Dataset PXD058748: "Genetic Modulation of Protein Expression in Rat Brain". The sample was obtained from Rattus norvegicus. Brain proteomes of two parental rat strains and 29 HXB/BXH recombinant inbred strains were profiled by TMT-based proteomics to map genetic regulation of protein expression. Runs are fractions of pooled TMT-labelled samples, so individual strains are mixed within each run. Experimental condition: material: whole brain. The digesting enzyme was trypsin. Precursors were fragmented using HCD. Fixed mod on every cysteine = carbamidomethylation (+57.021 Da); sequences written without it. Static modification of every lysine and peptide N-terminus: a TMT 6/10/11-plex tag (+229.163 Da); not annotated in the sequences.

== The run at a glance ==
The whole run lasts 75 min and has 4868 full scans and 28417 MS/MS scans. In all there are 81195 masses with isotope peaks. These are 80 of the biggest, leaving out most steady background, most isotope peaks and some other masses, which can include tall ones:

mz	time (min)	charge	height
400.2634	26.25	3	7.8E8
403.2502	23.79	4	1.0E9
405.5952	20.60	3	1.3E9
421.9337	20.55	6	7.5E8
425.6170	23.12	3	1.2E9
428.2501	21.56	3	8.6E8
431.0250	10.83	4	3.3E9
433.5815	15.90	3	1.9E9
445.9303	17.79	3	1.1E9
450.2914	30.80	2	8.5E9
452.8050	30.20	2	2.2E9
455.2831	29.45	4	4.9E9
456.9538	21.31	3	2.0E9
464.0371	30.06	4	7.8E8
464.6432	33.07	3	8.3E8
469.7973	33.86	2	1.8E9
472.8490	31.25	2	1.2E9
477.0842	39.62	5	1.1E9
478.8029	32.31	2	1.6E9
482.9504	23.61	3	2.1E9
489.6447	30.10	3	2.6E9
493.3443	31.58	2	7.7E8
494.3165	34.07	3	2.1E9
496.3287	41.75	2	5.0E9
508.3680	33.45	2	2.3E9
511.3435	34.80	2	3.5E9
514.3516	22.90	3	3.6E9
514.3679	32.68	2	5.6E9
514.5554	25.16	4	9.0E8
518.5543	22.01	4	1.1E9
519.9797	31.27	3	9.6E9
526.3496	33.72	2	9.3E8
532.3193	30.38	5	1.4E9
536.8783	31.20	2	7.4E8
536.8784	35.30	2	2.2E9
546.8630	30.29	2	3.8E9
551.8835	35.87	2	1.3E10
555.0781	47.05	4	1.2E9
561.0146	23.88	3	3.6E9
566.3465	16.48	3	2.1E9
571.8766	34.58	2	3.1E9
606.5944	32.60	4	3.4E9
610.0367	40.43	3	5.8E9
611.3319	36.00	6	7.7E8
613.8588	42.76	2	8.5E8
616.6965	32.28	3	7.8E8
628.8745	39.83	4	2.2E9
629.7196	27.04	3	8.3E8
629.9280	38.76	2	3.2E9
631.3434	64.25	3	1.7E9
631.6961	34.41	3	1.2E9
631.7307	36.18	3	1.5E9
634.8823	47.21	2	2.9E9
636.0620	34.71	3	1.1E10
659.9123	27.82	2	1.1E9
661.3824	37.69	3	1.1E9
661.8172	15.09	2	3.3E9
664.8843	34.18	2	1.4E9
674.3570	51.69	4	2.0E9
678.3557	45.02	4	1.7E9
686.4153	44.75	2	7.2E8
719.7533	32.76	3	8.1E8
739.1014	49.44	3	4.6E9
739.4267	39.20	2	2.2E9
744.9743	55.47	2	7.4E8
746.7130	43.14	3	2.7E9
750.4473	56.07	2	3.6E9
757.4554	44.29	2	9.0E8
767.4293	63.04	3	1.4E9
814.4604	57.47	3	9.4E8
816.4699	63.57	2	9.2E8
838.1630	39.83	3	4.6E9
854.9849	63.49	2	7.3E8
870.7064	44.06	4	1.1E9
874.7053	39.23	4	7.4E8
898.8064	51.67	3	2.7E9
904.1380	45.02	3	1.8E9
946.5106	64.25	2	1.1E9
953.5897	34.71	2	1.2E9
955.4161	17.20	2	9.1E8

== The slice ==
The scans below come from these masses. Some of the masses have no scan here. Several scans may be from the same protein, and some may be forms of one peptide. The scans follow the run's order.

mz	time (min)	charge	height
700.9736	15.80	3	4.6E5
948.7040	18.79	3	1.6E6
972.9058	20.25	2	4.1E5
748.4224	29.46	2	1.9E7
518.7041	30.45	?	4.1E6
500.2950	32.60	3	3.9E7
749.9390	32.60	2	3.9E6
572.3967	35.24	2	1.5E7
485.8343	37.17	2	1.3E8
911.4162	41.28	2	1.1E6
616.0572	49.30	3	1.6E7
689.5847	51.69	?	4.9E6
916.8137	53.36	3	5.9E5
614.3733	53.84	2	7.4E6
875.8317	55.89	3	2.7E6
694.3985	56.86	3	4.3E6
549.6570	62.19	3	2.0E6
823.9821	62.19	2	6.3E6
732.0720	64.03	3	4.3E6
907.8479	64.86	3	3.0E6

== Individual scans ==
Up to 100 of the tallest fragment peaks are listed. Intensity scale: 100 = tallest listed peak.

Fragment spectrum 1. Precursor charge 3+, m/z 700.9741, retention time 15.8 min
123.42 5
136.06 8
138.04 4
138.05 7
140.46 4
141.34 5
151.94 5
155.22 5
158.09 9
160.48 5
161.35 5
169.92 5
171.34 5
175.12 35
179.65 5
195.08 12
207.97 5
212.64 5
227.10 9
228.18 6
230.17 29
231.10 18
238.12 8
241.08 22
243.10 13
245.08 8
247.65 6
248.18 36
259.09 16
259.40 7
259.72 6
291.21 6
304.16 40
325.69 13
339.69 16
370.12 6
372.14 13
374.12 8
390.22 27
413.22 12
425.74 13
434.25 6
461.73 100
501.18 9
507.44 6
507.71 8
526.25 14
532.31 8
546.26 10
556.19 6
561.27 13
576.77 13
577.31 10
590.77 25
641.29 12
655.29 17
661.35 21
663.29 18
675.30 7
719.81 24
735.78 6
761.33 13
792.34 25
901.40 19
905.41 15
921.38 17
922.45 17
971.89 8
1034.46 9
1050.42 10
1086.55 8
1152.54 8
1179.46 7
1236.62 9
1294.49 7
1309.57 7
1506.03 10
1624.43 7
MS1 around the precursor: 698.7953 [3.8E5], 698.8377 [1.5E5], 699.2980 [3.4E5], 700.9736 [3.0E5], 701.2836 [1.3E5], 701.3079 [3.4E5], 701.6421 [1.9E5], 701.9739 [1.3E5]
Assigned peaks: 158.09 [y1-17], 175.12 [y1], 230.17 [intact tag], 231.10 [internal-ET], 241.08 [internal-EE-18], 245.08 [internal-ED], 259.09 [internal-EE], 304.16 [y2], 339.69 [b3^2], 374.12 [internal-EED], 461.73 [b5^2], 526.25 [b6^2], 532.31 [b2-17], 590.77 [b7^2], 655.29 [b8^2], 661.35 [b3-17], 663.29 [y5], 719.81 [b9^2], 761.33 [b10-18^2], 792.34 [y6], 905.41 [b5-17], 921.38 [y7], 922.45 [b5], 1034.46 [b6-17], 1050.42 [y8], 1179.46 [y9], 1294.49 [y10], 1309.57 [b8]
Plausible peptides:
  RYEEDEEEETEEER (prob. 0.99)

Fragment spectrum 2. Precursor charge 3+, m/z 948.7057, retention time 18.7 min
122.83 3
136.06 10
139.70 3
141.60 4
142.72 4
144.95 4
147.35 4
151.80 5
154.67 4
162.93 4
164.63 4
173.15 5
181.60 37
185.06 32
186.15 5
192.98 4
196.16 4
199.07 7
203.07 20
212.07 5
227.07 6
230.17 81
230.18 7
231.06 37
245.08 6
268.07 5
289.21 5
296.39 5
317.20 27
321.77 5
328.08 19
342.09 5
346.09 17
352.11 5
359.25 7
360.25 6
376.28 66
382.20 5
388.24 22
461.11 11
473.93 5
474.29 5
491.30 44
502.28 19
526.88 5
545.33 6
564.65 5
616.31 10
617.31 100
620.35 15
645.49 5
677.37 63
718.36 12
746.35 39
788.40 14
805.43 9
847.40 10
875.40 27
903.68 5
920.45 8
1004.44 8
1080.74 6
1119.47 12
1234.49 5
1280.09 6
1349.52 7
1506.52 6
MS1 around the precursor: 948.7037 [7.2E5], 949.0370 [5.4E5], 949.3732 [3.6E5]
Assigned peaks: 203.07 [internal-DD-28], 227.07 [internal-DE-18], 230.17 [intact tag], 231.06 [internal-DD], 245.08 [internal-DE], 289.21 [a1], 317.20 [b1], 346.09 [internal-DDD], 359.25 [y1-17], 360.25 [a2], 376.28 [y1], 388.24 [b2], 461.11 [internal-DDDD], 474.29 [a3], 491.30 [y2], 502.28 [b3], 617.31 [b4], 620.35 [y3], 677.37 [y4], 718.36 [a5], 746.35 [b5], 788.40 [y5-17], 805.43 [y5], 847.40 [a6], 875.40 [b6], 920.45 [y6], 1004.44 [b7], 1119.47 [b8], 1234.49 [b9], 1349.52 [b10]
Plausible peptides:
  SANDEEEDDDDDDDDDQGEDK (prob. 0.99)

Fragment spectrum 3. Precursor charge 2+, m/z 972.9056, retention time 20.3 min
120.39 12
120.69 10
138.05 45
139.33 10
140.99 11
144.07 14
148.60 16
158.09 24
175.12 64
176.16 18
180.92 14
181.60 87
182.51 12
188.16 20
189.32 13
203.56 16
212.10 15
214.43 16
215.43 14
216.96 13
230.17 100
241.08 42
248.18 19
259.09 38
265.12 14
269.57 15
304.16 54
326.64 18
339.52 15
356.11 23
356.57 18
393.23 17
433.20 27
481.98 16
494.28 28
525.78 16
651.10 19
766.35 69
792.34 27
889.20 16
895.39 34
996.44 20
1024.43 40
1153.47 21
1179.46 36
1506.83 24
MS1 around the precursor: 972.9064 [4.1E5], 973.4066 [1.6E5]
Against scan 1, this peptide measures about 156.10 Da lighter. Recurring here: scan 1's y1, y2, y6 and y9. Shifted by that mass: that scan's b5 to 766.35 (b4 here), b8 to 1153.47 (b7 here).
Assigned peaks: 158.09 [y1-17], 175.12 [y1], 230.17 [intact tag], 304.16 [y2], 393.23 [b1], 433.20 [y3], 494.28 [a2], 766.35 [b4], 792.34 [y6], 895.39 [b5], 996.44 [a6], 1024.43 [b6], 1153.47 [b7], 1179.46 [y9]
Plausible peptides:
  YEEDEEEETEEER (prob. 0.99)

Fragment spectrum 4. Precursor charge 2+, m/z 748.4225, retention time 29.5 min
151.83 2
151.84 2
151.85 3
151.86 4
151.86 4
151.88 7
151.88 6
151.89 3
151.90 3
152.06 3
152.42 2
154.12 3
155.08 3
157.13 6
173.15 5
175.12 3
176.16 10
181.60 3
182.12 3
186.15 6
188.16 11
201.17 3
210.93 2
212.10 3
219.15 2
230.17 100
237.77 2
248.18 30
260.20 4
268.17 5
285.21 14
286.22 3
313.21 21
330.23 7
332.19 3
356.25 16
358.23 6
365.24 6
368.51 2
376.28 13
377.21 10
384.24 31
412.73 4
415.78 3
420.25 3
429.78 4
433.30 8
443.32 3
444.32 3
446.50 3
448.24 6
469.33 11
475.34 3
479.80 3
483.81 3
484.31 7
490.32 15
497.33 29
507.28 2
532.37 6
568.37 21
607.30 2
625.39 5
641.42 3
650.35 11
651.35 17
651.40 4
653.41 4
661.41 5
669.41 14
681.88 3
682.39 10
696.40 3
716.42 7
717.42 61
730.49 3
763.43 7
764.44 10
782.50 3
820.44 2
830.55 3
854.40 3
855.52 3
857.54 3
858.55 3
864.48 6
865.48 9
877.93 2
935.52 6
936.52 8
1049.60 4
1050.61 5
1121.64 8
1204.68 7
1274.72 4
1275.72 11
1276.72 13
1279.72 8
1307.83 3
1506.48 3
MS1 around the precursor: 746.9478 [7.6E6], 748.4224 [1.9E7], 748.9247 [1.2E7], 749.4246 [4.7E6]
Assigned peaks: 230.17 [intact tag], 376.28 [y1], 377.21 [b1], 384.24 [b2-64], 420.25 [a2], 433.30 [y2], 448.24 [b2], 490.32 [y3], 497.33 [b3-64], 568.37 [b4-64], 650.35 [y4], 669.41 [b5-64], 716.42 [precursor-64^2], 763.43 [y5], 782.50 [b6-64], 864.48 [y6], 935.52 [y7]
Plausible peptides:
  M[Oxidation]ALATLCGGK (prob. 0.90)

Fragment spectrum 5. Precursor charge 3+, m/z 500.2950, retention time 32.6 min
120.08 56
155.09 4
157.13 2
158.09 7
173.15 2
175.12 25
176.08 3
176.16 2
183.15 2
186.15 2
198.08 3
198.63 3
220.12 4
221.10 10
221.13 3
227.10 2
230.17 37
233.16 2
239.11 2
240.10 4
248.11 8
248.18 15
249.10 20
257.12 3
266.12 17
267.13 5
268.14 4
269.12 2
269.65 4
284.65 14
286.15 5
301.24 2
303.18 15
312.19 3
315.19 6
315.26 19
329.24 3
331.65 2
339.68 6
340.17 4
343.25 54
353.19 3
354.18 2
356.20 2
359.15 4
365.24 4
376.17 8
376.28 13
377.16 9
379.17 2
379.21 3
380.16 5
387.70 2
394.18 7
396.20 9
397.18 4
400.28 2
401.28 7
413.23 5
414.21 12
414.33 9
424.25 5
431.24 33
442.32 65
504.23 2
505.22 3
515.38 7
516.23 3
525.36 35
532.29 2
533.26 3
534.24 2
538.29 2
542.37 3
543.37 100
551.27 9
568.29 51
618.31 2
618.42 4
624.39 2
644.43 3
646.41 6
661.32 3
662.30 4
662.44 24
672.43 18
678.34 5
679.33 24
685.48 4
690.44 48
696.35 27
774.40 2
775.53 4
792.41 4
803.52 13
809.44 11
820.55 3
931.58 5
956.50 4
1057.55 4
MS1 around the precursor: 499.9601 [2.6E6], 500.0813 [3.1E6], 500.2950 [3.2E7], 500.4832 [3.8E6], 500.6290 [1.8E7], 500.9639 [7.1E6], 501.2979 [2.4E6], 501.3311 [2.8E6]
Assigned peaks: 120.08 [immonium F], 158.09 [y1-17], 175.12 [y1], 230.17 [intact tag], 257.12 [internal-QQ], 266.12 [internal-QH], 284.65 [y4^2], 286.15 [y2-17], 303.18 [y2], 315.26 [a1], 340.17 [y5-17^2], 343.25 [b1], 379.21 [internal-LQH], 394.18 [internal-QHQ], 413.23 [y3-18], 414.21 [y3-17], 414.33 [a2], 431.24 [y3], 442.32 [b2], 515.38 [a3], 525.36 [b3-18], 543.37 [b3], 551.27 [y4-17], 568.29 [y4], 662.44 [a4], 672.43 [b4-18], 679.33 [y5-17], 690.44 [b4], 696.35 [y5], 775.53 [a5], 792.41 [y6-17], 803.52 [b5], 809.44 [y6], 931.58 [b6], 956.50 [y7], 1057.55 [y8]
Plausible peptides:
  LVTFLQHQQR (prob. 0.99)

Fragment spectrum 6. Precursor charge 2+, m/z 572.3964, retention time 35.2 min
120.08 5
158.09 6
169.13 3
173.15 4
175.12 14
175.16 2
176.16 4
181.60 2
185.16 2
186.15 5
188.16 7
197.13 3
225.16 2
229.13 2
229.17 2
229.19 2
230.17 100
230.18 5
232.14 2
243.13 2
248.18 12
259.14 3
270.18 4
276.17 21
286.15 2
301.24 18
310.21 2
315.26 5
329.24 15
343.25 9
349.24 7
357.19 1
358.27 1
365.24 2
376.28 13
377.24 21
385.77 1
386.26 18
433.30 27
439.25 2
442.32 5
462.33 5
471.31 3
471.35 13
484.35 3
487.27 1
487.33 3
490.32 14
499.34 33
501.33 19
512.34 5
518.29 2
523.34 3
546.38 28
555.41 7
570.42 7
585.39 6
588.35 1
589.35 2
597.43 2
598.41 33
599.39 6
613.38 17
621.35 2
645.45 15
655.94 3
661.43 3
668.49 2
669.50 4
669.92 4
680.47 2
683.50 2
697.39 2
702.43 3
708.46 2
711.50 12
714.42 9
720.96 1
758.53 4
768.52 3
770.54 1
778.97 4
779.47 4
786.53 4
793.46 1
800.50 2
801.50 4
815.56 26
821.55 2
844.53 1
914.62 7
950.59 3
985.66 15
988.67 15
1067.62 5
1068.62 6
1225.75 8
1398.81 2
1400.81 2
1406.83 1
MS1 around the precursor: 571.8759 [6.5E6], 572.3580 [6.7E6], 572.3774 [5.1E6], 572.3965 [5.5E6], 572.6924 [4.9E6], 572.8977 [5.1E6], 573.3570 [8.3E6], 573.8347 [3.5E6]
Assigned peaks: 230.17 [intact tag], 270.18 [internal-GLV], 301.24 [a1], 329.24 [b1], 358.27 [a2], 376.28 [y1], 386.26 [b2], 433.30 [y2], 471.35 [a3], 499.34 [b3], 546.38 [y3], 570.42 [a4], 598.41 [b4], 645.45 [y4], 683.50 [a5], 711.50 [b5], 758.53 [y5], 768.52 [b6], 815.56 [y6]
Plausible peptides:
  VGLVIGK (prob. 0.99)
Likely interfering peptide: LVIITAGAR (2+, m/z 571.88): 175.12 [y1], 442.32 [b2], 555.41 [b3], 588.35 [y6], 668.49 [b4], 800.50 [y8]

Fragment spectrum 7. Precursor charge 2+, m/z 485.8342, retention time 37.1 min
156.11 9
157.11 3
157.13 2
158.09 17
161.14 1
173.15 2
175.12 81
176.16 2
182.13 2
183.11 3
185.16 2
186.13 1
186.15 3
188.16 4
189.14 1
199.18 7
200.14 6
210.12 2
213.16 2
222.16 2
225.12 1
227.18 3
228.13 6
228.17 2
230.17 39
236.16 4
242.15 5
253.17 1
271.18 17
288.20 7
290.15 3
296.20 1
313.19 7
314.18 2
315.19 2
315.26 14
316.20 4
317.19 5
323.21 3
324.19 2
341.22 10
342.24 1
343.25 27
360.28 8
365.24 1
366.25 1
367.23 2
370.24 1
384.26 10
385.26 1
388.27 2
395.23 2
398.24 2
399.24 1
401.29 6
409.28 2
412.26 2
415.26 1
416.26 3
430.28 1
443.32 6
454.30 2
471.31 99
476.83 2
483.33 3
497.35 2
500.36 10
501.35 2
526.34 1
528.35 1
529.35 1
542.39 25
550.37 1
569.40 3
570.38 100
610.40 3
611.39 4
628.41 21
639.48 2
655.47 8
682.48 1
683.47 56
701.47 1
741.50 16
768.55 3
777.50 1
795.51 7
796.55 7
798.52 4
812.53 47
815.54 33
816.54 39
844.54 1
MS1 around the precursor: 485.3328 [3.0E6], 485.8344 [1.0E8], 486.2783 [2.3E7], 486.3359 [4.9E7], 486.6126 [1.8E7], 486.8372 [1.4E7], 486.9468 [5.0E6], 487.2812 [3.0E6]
Assigned peaks: 157.11 [y1-18], 158.09 [y1-17], 175.12 [y1], 185.16 [internal-VL-28], 199.18 [internal-LL-28], 213.16 [internal-VL], 227.18 [internal-LL], 228.13 [internal-GAV], 230.17 [intact tag], 271.18 [y2-17], 288.20 [y2], 315.26 [a1], 341.22 [internal-GAVL], 343.25 [b1], 384.26 [y3-17], 401.29 [y3], 443.32 [a3], 471.31 [b3], 476.83 [precursor-18^2], 483.33 [y4-17], 500.36 [y4], 542.39 [a4], 570.38 [b4], 611.39 [y6-17], 628.41 [y6], 655.47 [a5], 683.47 [b5], 768.55 [a6], 796.55 [b6]
Plausible peptides:
  LGAVLLR (prob. 0.60)

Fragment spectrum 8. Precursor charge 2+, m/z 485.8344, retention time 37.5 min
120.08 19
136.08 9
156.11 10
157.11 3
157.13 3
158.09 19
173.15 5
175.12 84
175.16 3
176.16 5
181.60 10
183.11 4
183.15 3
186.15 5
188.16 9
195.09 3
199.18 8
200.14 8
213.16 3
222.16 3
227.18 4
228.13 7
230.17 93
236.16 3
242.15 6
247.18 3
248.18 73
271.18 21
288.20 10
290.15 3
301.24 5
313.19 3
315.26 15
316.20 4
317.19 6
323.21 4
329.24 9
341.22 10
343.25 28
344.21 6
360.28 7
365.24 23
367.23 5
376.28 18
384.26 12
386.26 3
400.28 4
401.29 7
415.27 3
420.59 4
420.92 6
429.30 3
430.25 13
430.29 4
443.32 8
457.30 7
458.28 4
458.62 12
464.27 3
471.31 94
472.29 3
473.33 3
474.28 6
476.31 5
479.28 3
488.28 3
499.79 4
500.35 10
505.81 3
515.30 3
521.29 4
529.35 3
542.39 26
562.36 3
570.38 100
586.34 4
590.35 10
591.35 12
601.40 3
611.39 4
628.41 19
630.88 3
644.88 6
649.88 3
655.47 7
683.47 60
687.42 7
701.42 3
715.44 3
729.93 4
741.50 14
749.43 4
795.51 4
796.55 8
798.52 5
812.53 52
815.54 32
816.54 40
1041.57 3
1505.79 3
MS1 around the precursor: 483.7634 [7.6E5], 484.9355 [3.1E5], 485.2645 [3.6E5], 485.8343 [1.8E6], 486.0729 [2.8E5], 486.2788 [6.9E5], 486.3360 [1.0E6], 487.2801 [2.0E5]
Assigned peaks: 157.11 [y1-18], 158.09 [y1-17], 175.12 [y1], 228.13 [internal-GAV], 230.17 [intact tag], 271.18 [y2-17], 288.20 [y2], 315.26 [a1], 341.22 [internal-GAVL], 343.25 [b1], 384.26 [y3-17], 400.28 [b2], 401.29 [y3], 443.32 [a3], 471.31 [b3], 500.35 [y4], 542.39 [a4], 570.38 [b4], 611.39 [y6-17], 628.41 [y6], 655.47 [a5], 683.47 [b5], 796.55 [b6]
Plausible peptides:
  LGAVLLR (prob. 0.85)

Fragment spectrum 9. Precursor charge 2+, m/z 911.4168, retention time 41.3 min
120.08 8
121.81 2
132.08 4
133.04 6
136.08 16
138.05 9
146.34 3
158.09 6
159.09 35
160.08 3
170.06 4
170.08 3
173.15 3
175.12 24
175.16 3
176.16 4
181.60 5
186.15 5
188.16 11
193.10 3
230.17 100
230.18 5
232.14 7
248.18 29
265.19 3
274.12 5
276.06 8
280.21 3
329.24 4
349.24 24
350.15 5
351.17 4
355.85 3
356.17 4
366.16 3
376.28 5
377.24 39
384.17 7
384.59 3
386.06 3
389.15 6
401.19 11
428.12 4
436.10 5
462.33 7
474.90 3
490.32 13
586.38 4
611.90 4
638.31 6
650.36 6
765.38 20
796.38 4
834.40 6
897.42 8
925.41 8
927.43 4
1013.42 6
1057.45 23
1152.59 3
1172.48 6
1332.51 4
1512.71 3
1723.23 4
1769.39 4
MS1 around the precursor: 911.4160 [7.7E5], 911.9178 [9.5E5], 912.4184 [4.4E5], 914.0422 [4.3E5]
Assigned peaks: 120.08 [immonium F], 133.04 [immonium C(cam)], 136.08 [immonium Y], 158.09 [y1-17], 159.09 [immonium W], 175.12 [y1], 230.17 [intact tag], 232.14 [y2], 274.12 [internal-IC], 276.06 [internal-CD], 349.24 [a1], 350.15 [internal-YW], 377.24 [b1], 389.15 [internal-ICD], 401.19 [y3-17], 436.10 [internal-CDC], 462.33 [a2], 490.32 [b2], 638.31 [y5], 650.36 [b3], 765.38 [b4], 796.38 [y7], 897.42 [y8], 925.41 [b5], 1057.45 [y9], 1172.48 [y10], 1332.51 [y11]
Plausible peptides:
  FICDCTGTGYWGR (prob. 0.99)

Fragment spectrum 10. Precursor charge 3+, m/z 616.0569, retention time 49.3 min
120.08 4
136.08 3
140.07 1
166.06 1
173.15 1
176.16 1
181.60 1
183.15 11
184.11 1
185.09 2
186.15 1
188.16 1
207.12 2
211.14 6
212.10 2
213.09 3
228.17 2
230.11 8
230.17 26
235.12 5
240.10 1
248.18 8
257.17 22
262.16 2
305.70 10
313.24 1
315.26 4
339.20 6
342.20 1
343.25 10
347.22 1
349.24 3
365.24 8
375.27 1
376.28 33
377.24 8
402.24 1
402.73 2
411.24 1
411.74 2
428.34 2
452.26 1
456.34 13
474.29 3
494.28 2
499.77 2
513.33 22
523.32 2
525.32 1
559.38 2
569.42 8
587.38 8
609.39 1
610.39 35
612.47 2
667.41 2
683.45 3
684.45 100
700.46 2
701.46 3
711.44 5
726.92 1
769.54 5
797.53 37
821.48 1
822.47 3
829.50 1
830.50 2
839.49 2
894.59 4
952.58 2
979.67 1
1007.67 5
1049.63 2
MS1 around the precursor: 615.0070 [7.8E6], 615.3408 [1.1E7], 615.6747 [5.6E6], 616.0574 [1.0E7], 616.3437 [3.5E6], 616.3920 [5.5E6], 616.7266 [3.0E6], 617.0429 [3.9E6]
Assigned peaks: 183.15 [internal-IP-28], 207.12 [internal-PH-28], 211.14 [internal-IP], 212.10 [internal-QT-18], 230.11 [internal-QT], 230.17 [intact tag], 235.12 [internal-PH], 257.17 [y2^2], 305.70 [y3^2], 315.26 [a1], 339.20 [internal-PLQ], 342.20 [internal-LLD], 343.25 [b1], 347.22 [y4-18^2], 376.28 [y1], 411.24 [y5-18^2], 411.74 [y5-17^2], 428.34 [a2], 456.34 [b2], 513.33 [y2], 525.32 [y7^2], 569.42 [b3], 610.39 [y3], 684.45 [b4], 711.44 [y4], 769.54 [a5], 797.53 [b5], 821.48 [y5-18], 822.47 [y5-17], 839.49 [y5], 894.59 [b6], 952.58 [y6], 979.67 [a7], 1007.67 [b7], 1049.63 [y7]
Plausible peptides:
  LLLDIPLQTPHK (prob. 0.99)

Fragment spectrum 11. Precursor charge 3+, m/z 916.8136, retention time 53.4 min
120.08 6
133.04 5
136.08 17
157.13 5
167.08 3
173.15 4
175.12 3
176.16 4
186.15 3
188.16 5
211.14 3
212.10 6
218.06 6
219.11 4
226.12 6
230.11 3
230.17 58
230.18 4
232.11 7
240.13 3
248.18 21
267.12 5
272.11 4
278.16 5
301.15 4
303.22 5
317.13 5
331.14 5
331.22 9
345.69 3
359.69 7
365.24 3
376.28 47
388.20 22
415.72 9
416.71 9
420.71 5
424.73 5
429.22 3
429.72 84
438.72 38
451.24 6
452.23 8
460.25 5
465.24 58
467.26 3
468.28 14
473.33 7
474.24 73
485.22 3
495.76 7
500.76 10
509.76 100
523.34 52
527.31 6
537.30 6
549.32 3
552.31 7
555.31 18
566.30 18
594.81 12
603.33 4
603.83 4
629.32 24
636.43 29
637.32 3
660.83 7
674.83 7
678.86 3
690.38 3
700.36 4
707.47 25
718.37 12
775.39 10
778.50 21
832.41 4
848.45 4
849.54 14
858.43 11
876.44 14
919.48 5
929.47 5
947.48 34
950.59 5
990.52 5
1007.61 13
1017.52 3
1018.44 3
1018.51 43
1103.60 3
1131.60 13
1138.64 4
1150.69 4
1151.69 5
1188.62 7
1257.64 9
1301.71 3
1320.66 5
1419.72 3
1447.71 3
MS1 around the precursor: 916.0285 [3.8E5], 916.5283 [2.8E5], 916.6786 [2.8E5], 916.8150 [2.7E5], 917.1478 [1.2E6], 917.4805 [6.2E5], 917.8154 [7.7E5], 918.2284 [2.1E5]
Assigned peaks: 120.08 [immonium F], 133.04 [immonium C(cam)], 136.08 [immonium Y], 212.10 [internal-GTA-18], 218.06 [internal-GC], 230.11 [internal-GTA], 230.17 [intact tag], 278.16 [b3^2], 301.15 [internal-GTAA], 303.22 [a1], 317.13 [internal-GCV], 331.14 [internal-IGC], 331.22 [b1], 359.69 [b4^2], 376.28 [y1], 388.20 [b5^2], 429.72 [b6-18^2], 438.72 [b6^2], 465.24 [b7-18^2], 468.28 [b2], 474.24 [b7^2], 500.76 [b8-18^2], 509.76 [b8^2], 523.34 [y2], 527.31 [a3], 537.30 [b3-18], 555.31 [b3], 566.30 [b9^2], 594.81 [b10^2], 636.43 [y3], 674.83 [b11^2], 690.38 [a4], 700.36 [b4-18], 707.47 [y4], 718.37 [b4], 775.39 [b5], 778.50 [y5], 848.45 [a6], 849.54 [y6], 858.43 [b6-18], 876.44 [b6], 919.48 [a7], 929.47 [b7-18], 947.48 [b7], 950.59 [y7], 990.52 [a8], 1007.61 [y8], 1018.51 [b8], 1103.60 [a9], 1131.60 [b9], 1138.64 [y9], 1188.62 [b10], 1301.71 [y10], 1419.72 [a12], 1447.71 [b12]
Plausible peptides:
  THSYGTAAIGCVYMGTAAALFK (prob. 0.99)

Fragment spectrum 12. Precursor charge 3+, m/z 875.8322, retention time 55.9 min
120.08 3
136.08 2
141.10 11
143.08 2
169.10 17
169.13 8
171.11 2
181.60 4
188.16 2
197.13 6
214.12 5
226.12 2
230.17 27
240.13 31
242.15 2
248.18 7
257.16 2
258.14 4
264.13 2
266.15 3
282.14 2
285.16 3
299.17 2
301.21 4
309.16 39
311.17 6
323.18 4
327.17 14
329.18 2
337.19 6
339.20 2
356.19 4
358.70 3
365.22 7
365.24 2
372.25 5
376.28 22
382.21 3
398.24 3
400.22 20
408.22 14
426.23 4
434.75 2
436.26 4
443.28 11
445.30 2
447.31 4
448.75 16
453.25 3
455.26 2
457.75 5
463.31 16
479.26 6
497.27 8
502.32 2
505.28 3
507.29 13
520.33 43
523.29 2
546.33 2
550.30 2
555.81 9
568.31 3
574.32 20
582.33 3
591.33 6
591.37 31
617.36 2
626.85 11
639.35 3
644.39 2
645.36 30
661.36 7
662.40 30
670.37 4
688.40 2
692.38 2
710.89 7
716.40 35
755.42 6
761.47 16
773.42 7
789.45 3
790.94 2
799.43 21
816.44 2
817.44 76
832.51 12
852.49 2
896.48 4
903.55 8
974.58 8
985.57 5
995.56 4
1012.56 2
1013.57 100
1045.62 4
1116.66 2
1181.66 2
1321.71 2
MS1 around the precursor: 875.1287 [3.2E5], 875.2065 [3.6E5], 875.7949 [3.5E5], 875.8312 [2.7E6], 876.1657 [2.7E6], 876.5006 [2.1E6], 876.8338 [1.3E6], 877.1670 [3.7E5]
Assigned peaks: 141.10 [internal-PA-28], 143.08 [internal-AA], 169.10 [internal-PA], 169.13 [internal-PV-28], 171.11 [internal-VA], 197.13 [internal-PV], 214.12 [internal-AAA], 230.17 [intact tag], 240.13 [internal-PAA], 242.15 [internal-VAA], 258.14 [internal-ASV], 285.16 [internal-AAAA], 299.17 [internal-VAAG], 301.21 [b1], 327.17 [internal-PAAS], 329.18 [internal-AASV], 339.20 [internal-VPAA], 365.22 [internal-PVPA], 372.25 [b2], 376.28 [y1], 426.23 [internal-PAASV], 436.26 [internal-PVPAA], 443.28 [b3], 445.30 [y2-18], 463.31 [y2], 497.27 [internal-PAASVA], 502.32 [y3-18], 520.33 [y3], 523.29 [internal-PVPAAS], 546.33 [a4], 574.32 [b4], 591.37 [y4], 617.36 [a5], 644.39 [y5-18], 645.36 [b5], 662.40 [y5], 688.40 [a6], 716.40 [b6], 761.47 [y6], 789.45 [a7], 799.43 [b7-18], 817.44 [b7], 832.51 [y7], 896.48 [b8-18], 903.55 [y8], 974.58 [y9], 985.57 [a9], 995.56 [b9-18], 1013.57 [b9], 1045.62 [y10], 1116.66 [y11], 1181.66 [b11], 1321.71 [b13-18]
Plausible peptides:
  AAAMAATPVPAASVAAAAAAVAAGSK (prob. 0.99)

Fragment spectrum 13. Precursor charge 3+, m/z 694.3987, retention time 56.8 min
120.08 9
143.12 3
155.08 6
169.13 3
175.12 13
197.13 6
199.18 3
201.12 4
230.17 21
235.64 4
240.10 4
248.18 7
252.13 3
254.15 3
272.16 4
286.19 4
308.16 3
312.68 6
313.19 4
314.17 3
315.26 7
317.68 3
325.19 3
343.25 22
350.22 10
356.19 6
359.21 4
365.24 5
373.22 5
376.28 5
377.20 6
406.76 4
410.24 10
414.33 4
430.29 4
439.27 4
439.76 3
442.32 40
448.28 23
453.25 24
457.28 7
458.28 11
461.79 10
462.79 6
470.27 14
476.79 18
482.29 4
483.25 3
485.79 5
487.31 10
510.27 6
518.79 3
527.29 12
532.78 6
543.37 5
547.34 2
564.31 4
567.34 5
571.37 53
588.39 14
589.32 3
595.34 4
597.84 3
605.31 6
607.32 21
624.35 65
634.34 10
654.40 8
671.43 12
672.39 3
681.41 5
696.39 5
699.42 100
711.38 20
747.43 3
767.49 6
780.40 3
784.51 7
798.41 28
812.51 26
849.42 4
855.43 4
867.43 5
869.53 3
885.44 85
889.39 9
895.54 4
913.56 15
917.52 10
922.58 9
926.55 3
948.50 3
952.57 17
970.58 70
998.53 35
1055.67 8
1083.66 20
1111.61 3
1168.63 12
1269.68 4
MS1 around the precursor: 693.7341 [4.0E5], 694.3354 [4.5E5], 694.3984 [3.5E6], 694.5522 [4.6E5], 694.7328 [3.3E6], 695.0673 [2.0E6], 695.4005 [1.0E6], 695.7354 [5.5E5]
Assigned peaks: 155.08 [internal-PG], 175.12 [y1], 201.12 [internal-IS], 230.17 [intact tag], 235.64 [y4^2], 252.13 [internal-PGP], 254.15 [internal-LTG-18], 272.16 [internal-LTG], 312.68 [y6^2], 315.26 [a1], 343.25 [b1], 356.19 [y7^2], 373.22 [y3], 414.33 [a2], 442.32 [b2], 453.25 [y4-17], 470.27 [y4], 510.27 [y5-17], 527.29 [y5], 543.37 [a3], 571.37 [b3], 607.32 [y6-17], 624.35 [y6], 671.43 [a4], 681.41 [b4-18], 699.42 [b4], 711.38 [y7], 780.40 [y8-18], 784.51 [a5], 798.41 [y8], 812.51 [b5], 867.43 [y9-18], 885.44 [y9], 895.54 [b6-18], 913.56 [b6], 952.57 [b7-18], 970.58 [b7], 998.53 [y10], 1055.67 [a8], 1083.66 [b8], 1111.61 [y11], 1168.63 [y12], 1269.68 [y13]
Plausible peptides:
  LVEQLTGLISSSPGPPTR (prob. 0.99)

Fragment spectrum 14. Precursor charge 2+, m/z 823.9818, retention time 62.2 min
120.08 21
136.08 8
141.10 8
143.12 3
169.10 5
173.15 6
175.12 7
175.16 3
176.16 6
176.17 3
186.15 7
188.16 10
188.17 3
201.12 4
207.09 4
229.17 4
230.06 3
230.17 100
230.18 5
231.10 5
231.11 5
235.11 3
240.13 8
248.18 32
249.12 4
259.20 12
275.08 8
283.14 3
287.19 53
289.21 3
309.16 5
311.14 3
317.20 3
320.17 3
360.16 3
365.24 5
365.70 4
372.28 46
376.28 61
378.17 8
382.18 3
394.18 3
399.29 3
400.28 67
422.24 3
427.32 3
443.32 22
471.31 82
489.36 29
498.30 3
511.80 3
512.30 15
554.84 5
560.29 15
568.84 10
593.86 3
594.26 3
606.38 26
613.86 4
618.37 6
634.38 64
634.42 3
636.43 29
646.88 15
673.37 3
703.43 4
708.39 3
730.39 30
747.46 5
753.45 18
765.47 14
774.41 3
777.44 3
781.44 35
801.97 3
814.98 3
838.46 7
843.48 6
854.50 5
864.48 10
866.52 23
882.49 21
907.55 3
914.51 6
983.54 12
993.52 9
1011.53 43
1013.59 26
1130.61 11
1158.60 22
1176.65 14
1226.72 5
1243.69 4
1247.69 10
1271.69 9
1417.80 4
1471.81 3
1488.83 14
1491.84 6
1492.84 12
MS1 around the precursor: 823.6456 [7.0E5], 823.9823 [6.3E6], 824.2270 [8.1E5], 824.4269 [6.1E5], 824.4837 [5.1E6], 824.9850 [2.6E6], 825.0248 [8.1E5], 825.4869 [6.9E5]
Assigned peaks: 120.08 [immonium F], 136.08 [immonium Y], 230.17 [intact tag], 231.10 [internal-TE], 231.11 [internal-FT-18], 235.11 [internal-AY], 249.12 [internal-FT], 259.20 [a1], 283.14 [internal-YF-28], 287.19 [b1], 311.14 [internal-YF], 360.16 [internal-FTE-18], 372.28 [a2], 376.28 [y1], 378.17 [internal-FTE], 382.18 [internal-AYF], 400.28 [b2], 443.32 [a3], 471.31 [b3], 489.36 [y2], 606.38 [a4], 634.38 [b4], 636.43 [y3], 747.46 [y4-18], 753.45 [a5], 765.47 [y4], 781.44 [b5], 814.98 [precursor-18^2], 854.50 [a6], 864.48 [b6-18], 866.52 [y5], 882.49 [b6], 983.54 [a7], 993.52 [b7-18], 1011.53 [b7], 1013.59 [y6], 1130.61 [a8], 1158.60 [b8], 1176.65 [y7], 1243.69 [a9], 1247.69 [y8], 1271.69 [b9]
Plausible peptides:
  GLAYFTEFLK (prob. 0.99)

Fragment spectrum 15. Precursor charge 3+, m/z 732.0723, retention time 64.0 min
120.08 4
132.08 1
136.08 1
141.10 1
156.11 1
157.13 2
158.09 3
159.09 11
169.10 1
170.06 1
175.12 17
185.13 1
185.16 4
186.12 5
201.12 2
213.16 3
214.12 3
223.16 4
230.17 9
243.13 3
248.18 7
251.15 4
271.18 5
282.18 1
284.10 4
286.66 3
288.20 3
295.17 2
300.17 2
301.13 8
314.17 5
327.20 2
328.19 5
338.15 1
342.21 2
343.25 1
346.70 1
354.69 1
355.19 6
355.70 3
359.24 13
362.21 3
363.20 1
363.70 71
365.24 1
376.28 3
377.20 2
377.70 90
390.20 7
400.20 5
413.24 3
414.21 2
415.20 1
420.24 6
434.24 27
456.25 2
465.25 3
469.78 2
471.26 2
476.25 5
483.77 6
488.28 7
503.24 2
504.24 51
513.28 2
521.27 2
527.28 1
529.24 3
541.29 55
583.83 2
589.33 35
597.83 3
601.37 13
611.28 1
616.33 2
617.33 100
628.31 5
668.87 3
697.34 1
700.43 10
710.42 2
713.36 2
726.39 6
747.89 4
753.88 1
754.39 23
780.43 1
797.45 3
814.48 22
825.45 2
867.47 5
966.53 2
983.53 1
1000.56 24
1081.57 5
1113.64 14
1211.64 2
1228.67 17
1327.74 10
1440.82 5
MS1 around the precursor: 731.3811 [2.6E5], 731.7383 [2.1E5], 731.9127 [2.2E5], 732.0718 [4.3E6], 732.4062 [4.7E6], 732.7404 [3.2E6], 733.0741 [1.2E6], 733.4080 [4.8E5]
Assigned peaks: 157.13 [internal-AL-28], 158.09 [y1-17], 159.09 [immonium W], 175.12 [y1], 185.13 [internal-AL], 185.16 [internal-LV-28], 186.12 [internal-NV-28], 213.16 [internal-LV], 214.12 [internal-NV], 223.16 [internal-LH-28], 230.17 [intact tag], 243.13 [internal-IE], 251.15 [internal-LH], 271.18 [y2-17], 288.20 [y2], 300.17 [internal-IW], 301.13 [internal-WN], 314.17 [internal-IEA], 327.20 [internal-NVI], 328.19 [internal-LVD], 342.21 [y3-17], 359.24 [y3], 362.21 [a1], 377.70 [b4^2], 390.20 [b1], 400.20 [internal-WNV], 413.24 [internal-VIEA], 414.21 [internal-IWN], 415.20 [internal-DIW], 434.24 [b5^2], 456.25 [internal-NVIE], 465.25 [internal-HLVD], 471.26 [y4-17], 476.25 [a2], 483.77 [b6^2], 488.28 [y4], 504.24 [b2], 513.28 [internal-IWNV], 529.24 [internal-DIWN], 541.29 [b7^2], 589.33 [a3], 597.83 [b8^2], 601.37 [y5], 617.33 [b3], 700.43 [y6], 726.39 [precursor-17^3], 747.89 [b10^2], 754.39 [b4], 797.45 [y7-17], 814.48 [y7], 867.47 [b5], 966.53 [b6], 983.53 [y8-17], 1000.56 [y8], 1081.57 [b7], 1113.64 [y9], 1211.64 [y10-17], 1228.67 [y10], 1327.74 [y11], 1440.82 [y12]
Plausible peptides:
  CNLHLVDIWNVIEALR (prob. 0.99)

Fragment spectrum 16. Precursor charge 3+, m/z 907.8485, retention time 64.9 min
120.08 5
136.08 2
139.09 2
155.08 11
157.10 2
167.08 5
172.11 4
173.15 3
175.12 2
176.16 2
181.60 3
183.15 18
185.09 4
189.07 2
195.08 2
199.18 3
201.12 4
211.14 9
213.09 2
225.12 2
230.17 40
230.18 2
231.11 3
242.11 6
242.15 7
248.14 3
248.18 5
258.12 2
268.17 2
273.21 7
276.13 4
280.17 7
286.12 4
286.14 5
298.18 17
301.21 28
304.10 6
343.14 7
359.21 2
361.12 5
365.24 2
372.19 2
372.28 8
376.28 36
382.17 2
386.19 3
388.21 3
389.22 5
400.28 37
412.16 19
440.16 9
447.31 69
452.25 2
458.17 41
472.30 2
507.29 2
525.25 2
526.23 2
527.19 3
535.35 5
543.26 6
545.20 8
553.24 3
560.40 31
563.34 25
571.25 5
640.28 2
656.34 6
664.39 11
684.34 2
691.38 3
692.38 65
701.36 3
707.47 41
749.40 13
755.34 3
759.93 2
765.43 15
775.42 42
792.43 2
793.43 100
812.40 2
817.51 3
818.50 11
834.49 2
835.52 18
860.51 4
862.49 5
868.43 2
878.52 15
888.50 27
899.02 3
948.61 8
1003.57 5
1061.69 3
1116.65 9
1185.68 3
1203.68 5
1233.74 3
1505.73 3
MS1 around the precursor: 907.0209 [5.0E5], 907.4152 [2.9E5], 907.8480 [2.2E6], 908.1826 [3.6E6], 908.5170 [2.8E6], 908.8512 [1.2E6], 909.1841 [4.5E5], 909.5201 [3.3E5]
Assigned peaks: 120.08 [immonium F], 136.08 [immonium Y], 155.08 [internal-PG], 157.10 [internal-SP-28], 167.08 [internal-SP-18], 183.15 [internal-IP-28], 185.09 [internal-SP], 189.07 [internal-GM], 201.12 [internal-LS], 211.14 [internal-IP], 230.17 [intact tag], 242.11 [internal-SPG], 242.15 [internal-LQ], 248.14 [internal-QF-28], 273.21 [a1], 276.13 [internal-QF], 280.17 [internal-PLS-18], 286.12 [internal-PGM], 286.14 [internal-GDL], 298.18 [internal-PLS], 301.21 [b1], 304.10 [internal-MGD], 343.14 [internal-PGMG], 361.12 [internal-GMGD], 372.28 [a2], 376.28 [y1], 389.22 [internal-LQF], 400.28 [b2], 447.31 [y2], 452.25 [internal-PLSPG], 458.17 [internal-PGMGD], 535.35 [a3], 560.40 [y3], 563.34 [b3], 571.25 [internal-PGMGDL], 664.39 [a4], 692.38 [b4], 707.47 [y4], 759.93 [y12^2], 765.43 [a5], 775.42 [b5-18], 793.43 [b5], 818.50 [y5-17], 835.52 [y5], 888.50 [b6-18], 948.61 [y6], 1003.57 [b7], 1061.69 [y7], 1116.65 [b8], 1185.68 [b9-18], 1203.68 [b9], 1233.74 [y9]
Plausible peptides:
  AVYETIPLSPGMGDLLQFIAK (prob. 0.99)

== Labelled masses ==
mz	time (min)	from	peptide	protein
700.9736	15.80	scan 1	RYEEDEEEETEEER	Kri1
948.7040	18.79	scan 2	SANDEEEDDDDDDDDDQGEDK	Fam171a1
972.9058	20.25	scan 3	YEEDEEEETEEER	Kri1
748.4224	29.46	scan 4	M[Oxidation]ALATLCGGK	Dtna
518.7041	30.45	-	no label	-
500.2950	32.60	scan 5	LVTFLQHQQR	Plcd1
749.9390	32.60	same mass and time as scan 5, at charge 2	LVTFLQHQQR	Plcd1
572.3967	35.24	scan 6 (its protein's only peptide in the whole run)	VGLVIGK	Fubp3 (rests on one peptide)
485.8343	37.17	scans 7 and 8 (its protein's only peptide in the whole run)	LGAVLLR	Pkd1 (rests on one peptide)
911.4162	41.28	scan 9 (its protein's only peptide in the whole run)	FICDCTGTGYWGR	Nrxn3 (rests on one peptide)
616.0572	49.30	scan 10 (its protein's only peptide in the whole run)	LLLDIPLQTPHK	Ranbp2 (rests on one peptide)
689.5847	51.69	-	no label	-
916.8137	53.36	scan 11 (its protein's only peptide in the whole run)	THSYGTAAIGCVYMGTAAALFK	Ndufa11 (rests on one peptide)
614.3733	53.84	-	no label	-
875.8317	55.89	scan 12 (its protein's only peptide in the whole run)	AAAMAATPVPAASVAAAAAAVAAGSK	Gucy1a2 (rests on one peptide)
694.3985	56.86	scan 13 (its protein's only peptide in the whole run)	LVEQLTGLISSSPGPPTR	Heatr5b (rests on one peptide)
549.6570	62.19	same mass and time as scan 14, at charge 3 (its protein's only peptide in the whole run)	GLAYFTEFLK	Rgs14 (rests on one peptide)
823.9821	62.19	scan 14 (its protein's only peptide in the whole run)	GLAYFTEFLK	Rgs14 (rests on one peptide)
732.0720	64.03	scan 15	CNLHLVDIWNVIEALR	Dtna
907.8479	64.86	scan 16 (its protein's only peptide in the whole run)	AVYETIPLSPGMGDLLQFIAK	Phospho1 (rests on one peptide)

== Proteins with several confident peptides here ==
- Scans 1 and 3: 2 peptides of Protein KRI1 homolog (Kri1, A0A0G2JXS2). These scans cover residues 250-263 of its 698 residues.
- Scans 4 and 15: 2 peptides of Dystrobrevin (Dtna, A0ABK0LZA1). These scans cover residues 48-63 and 134-143 of its 736 residues.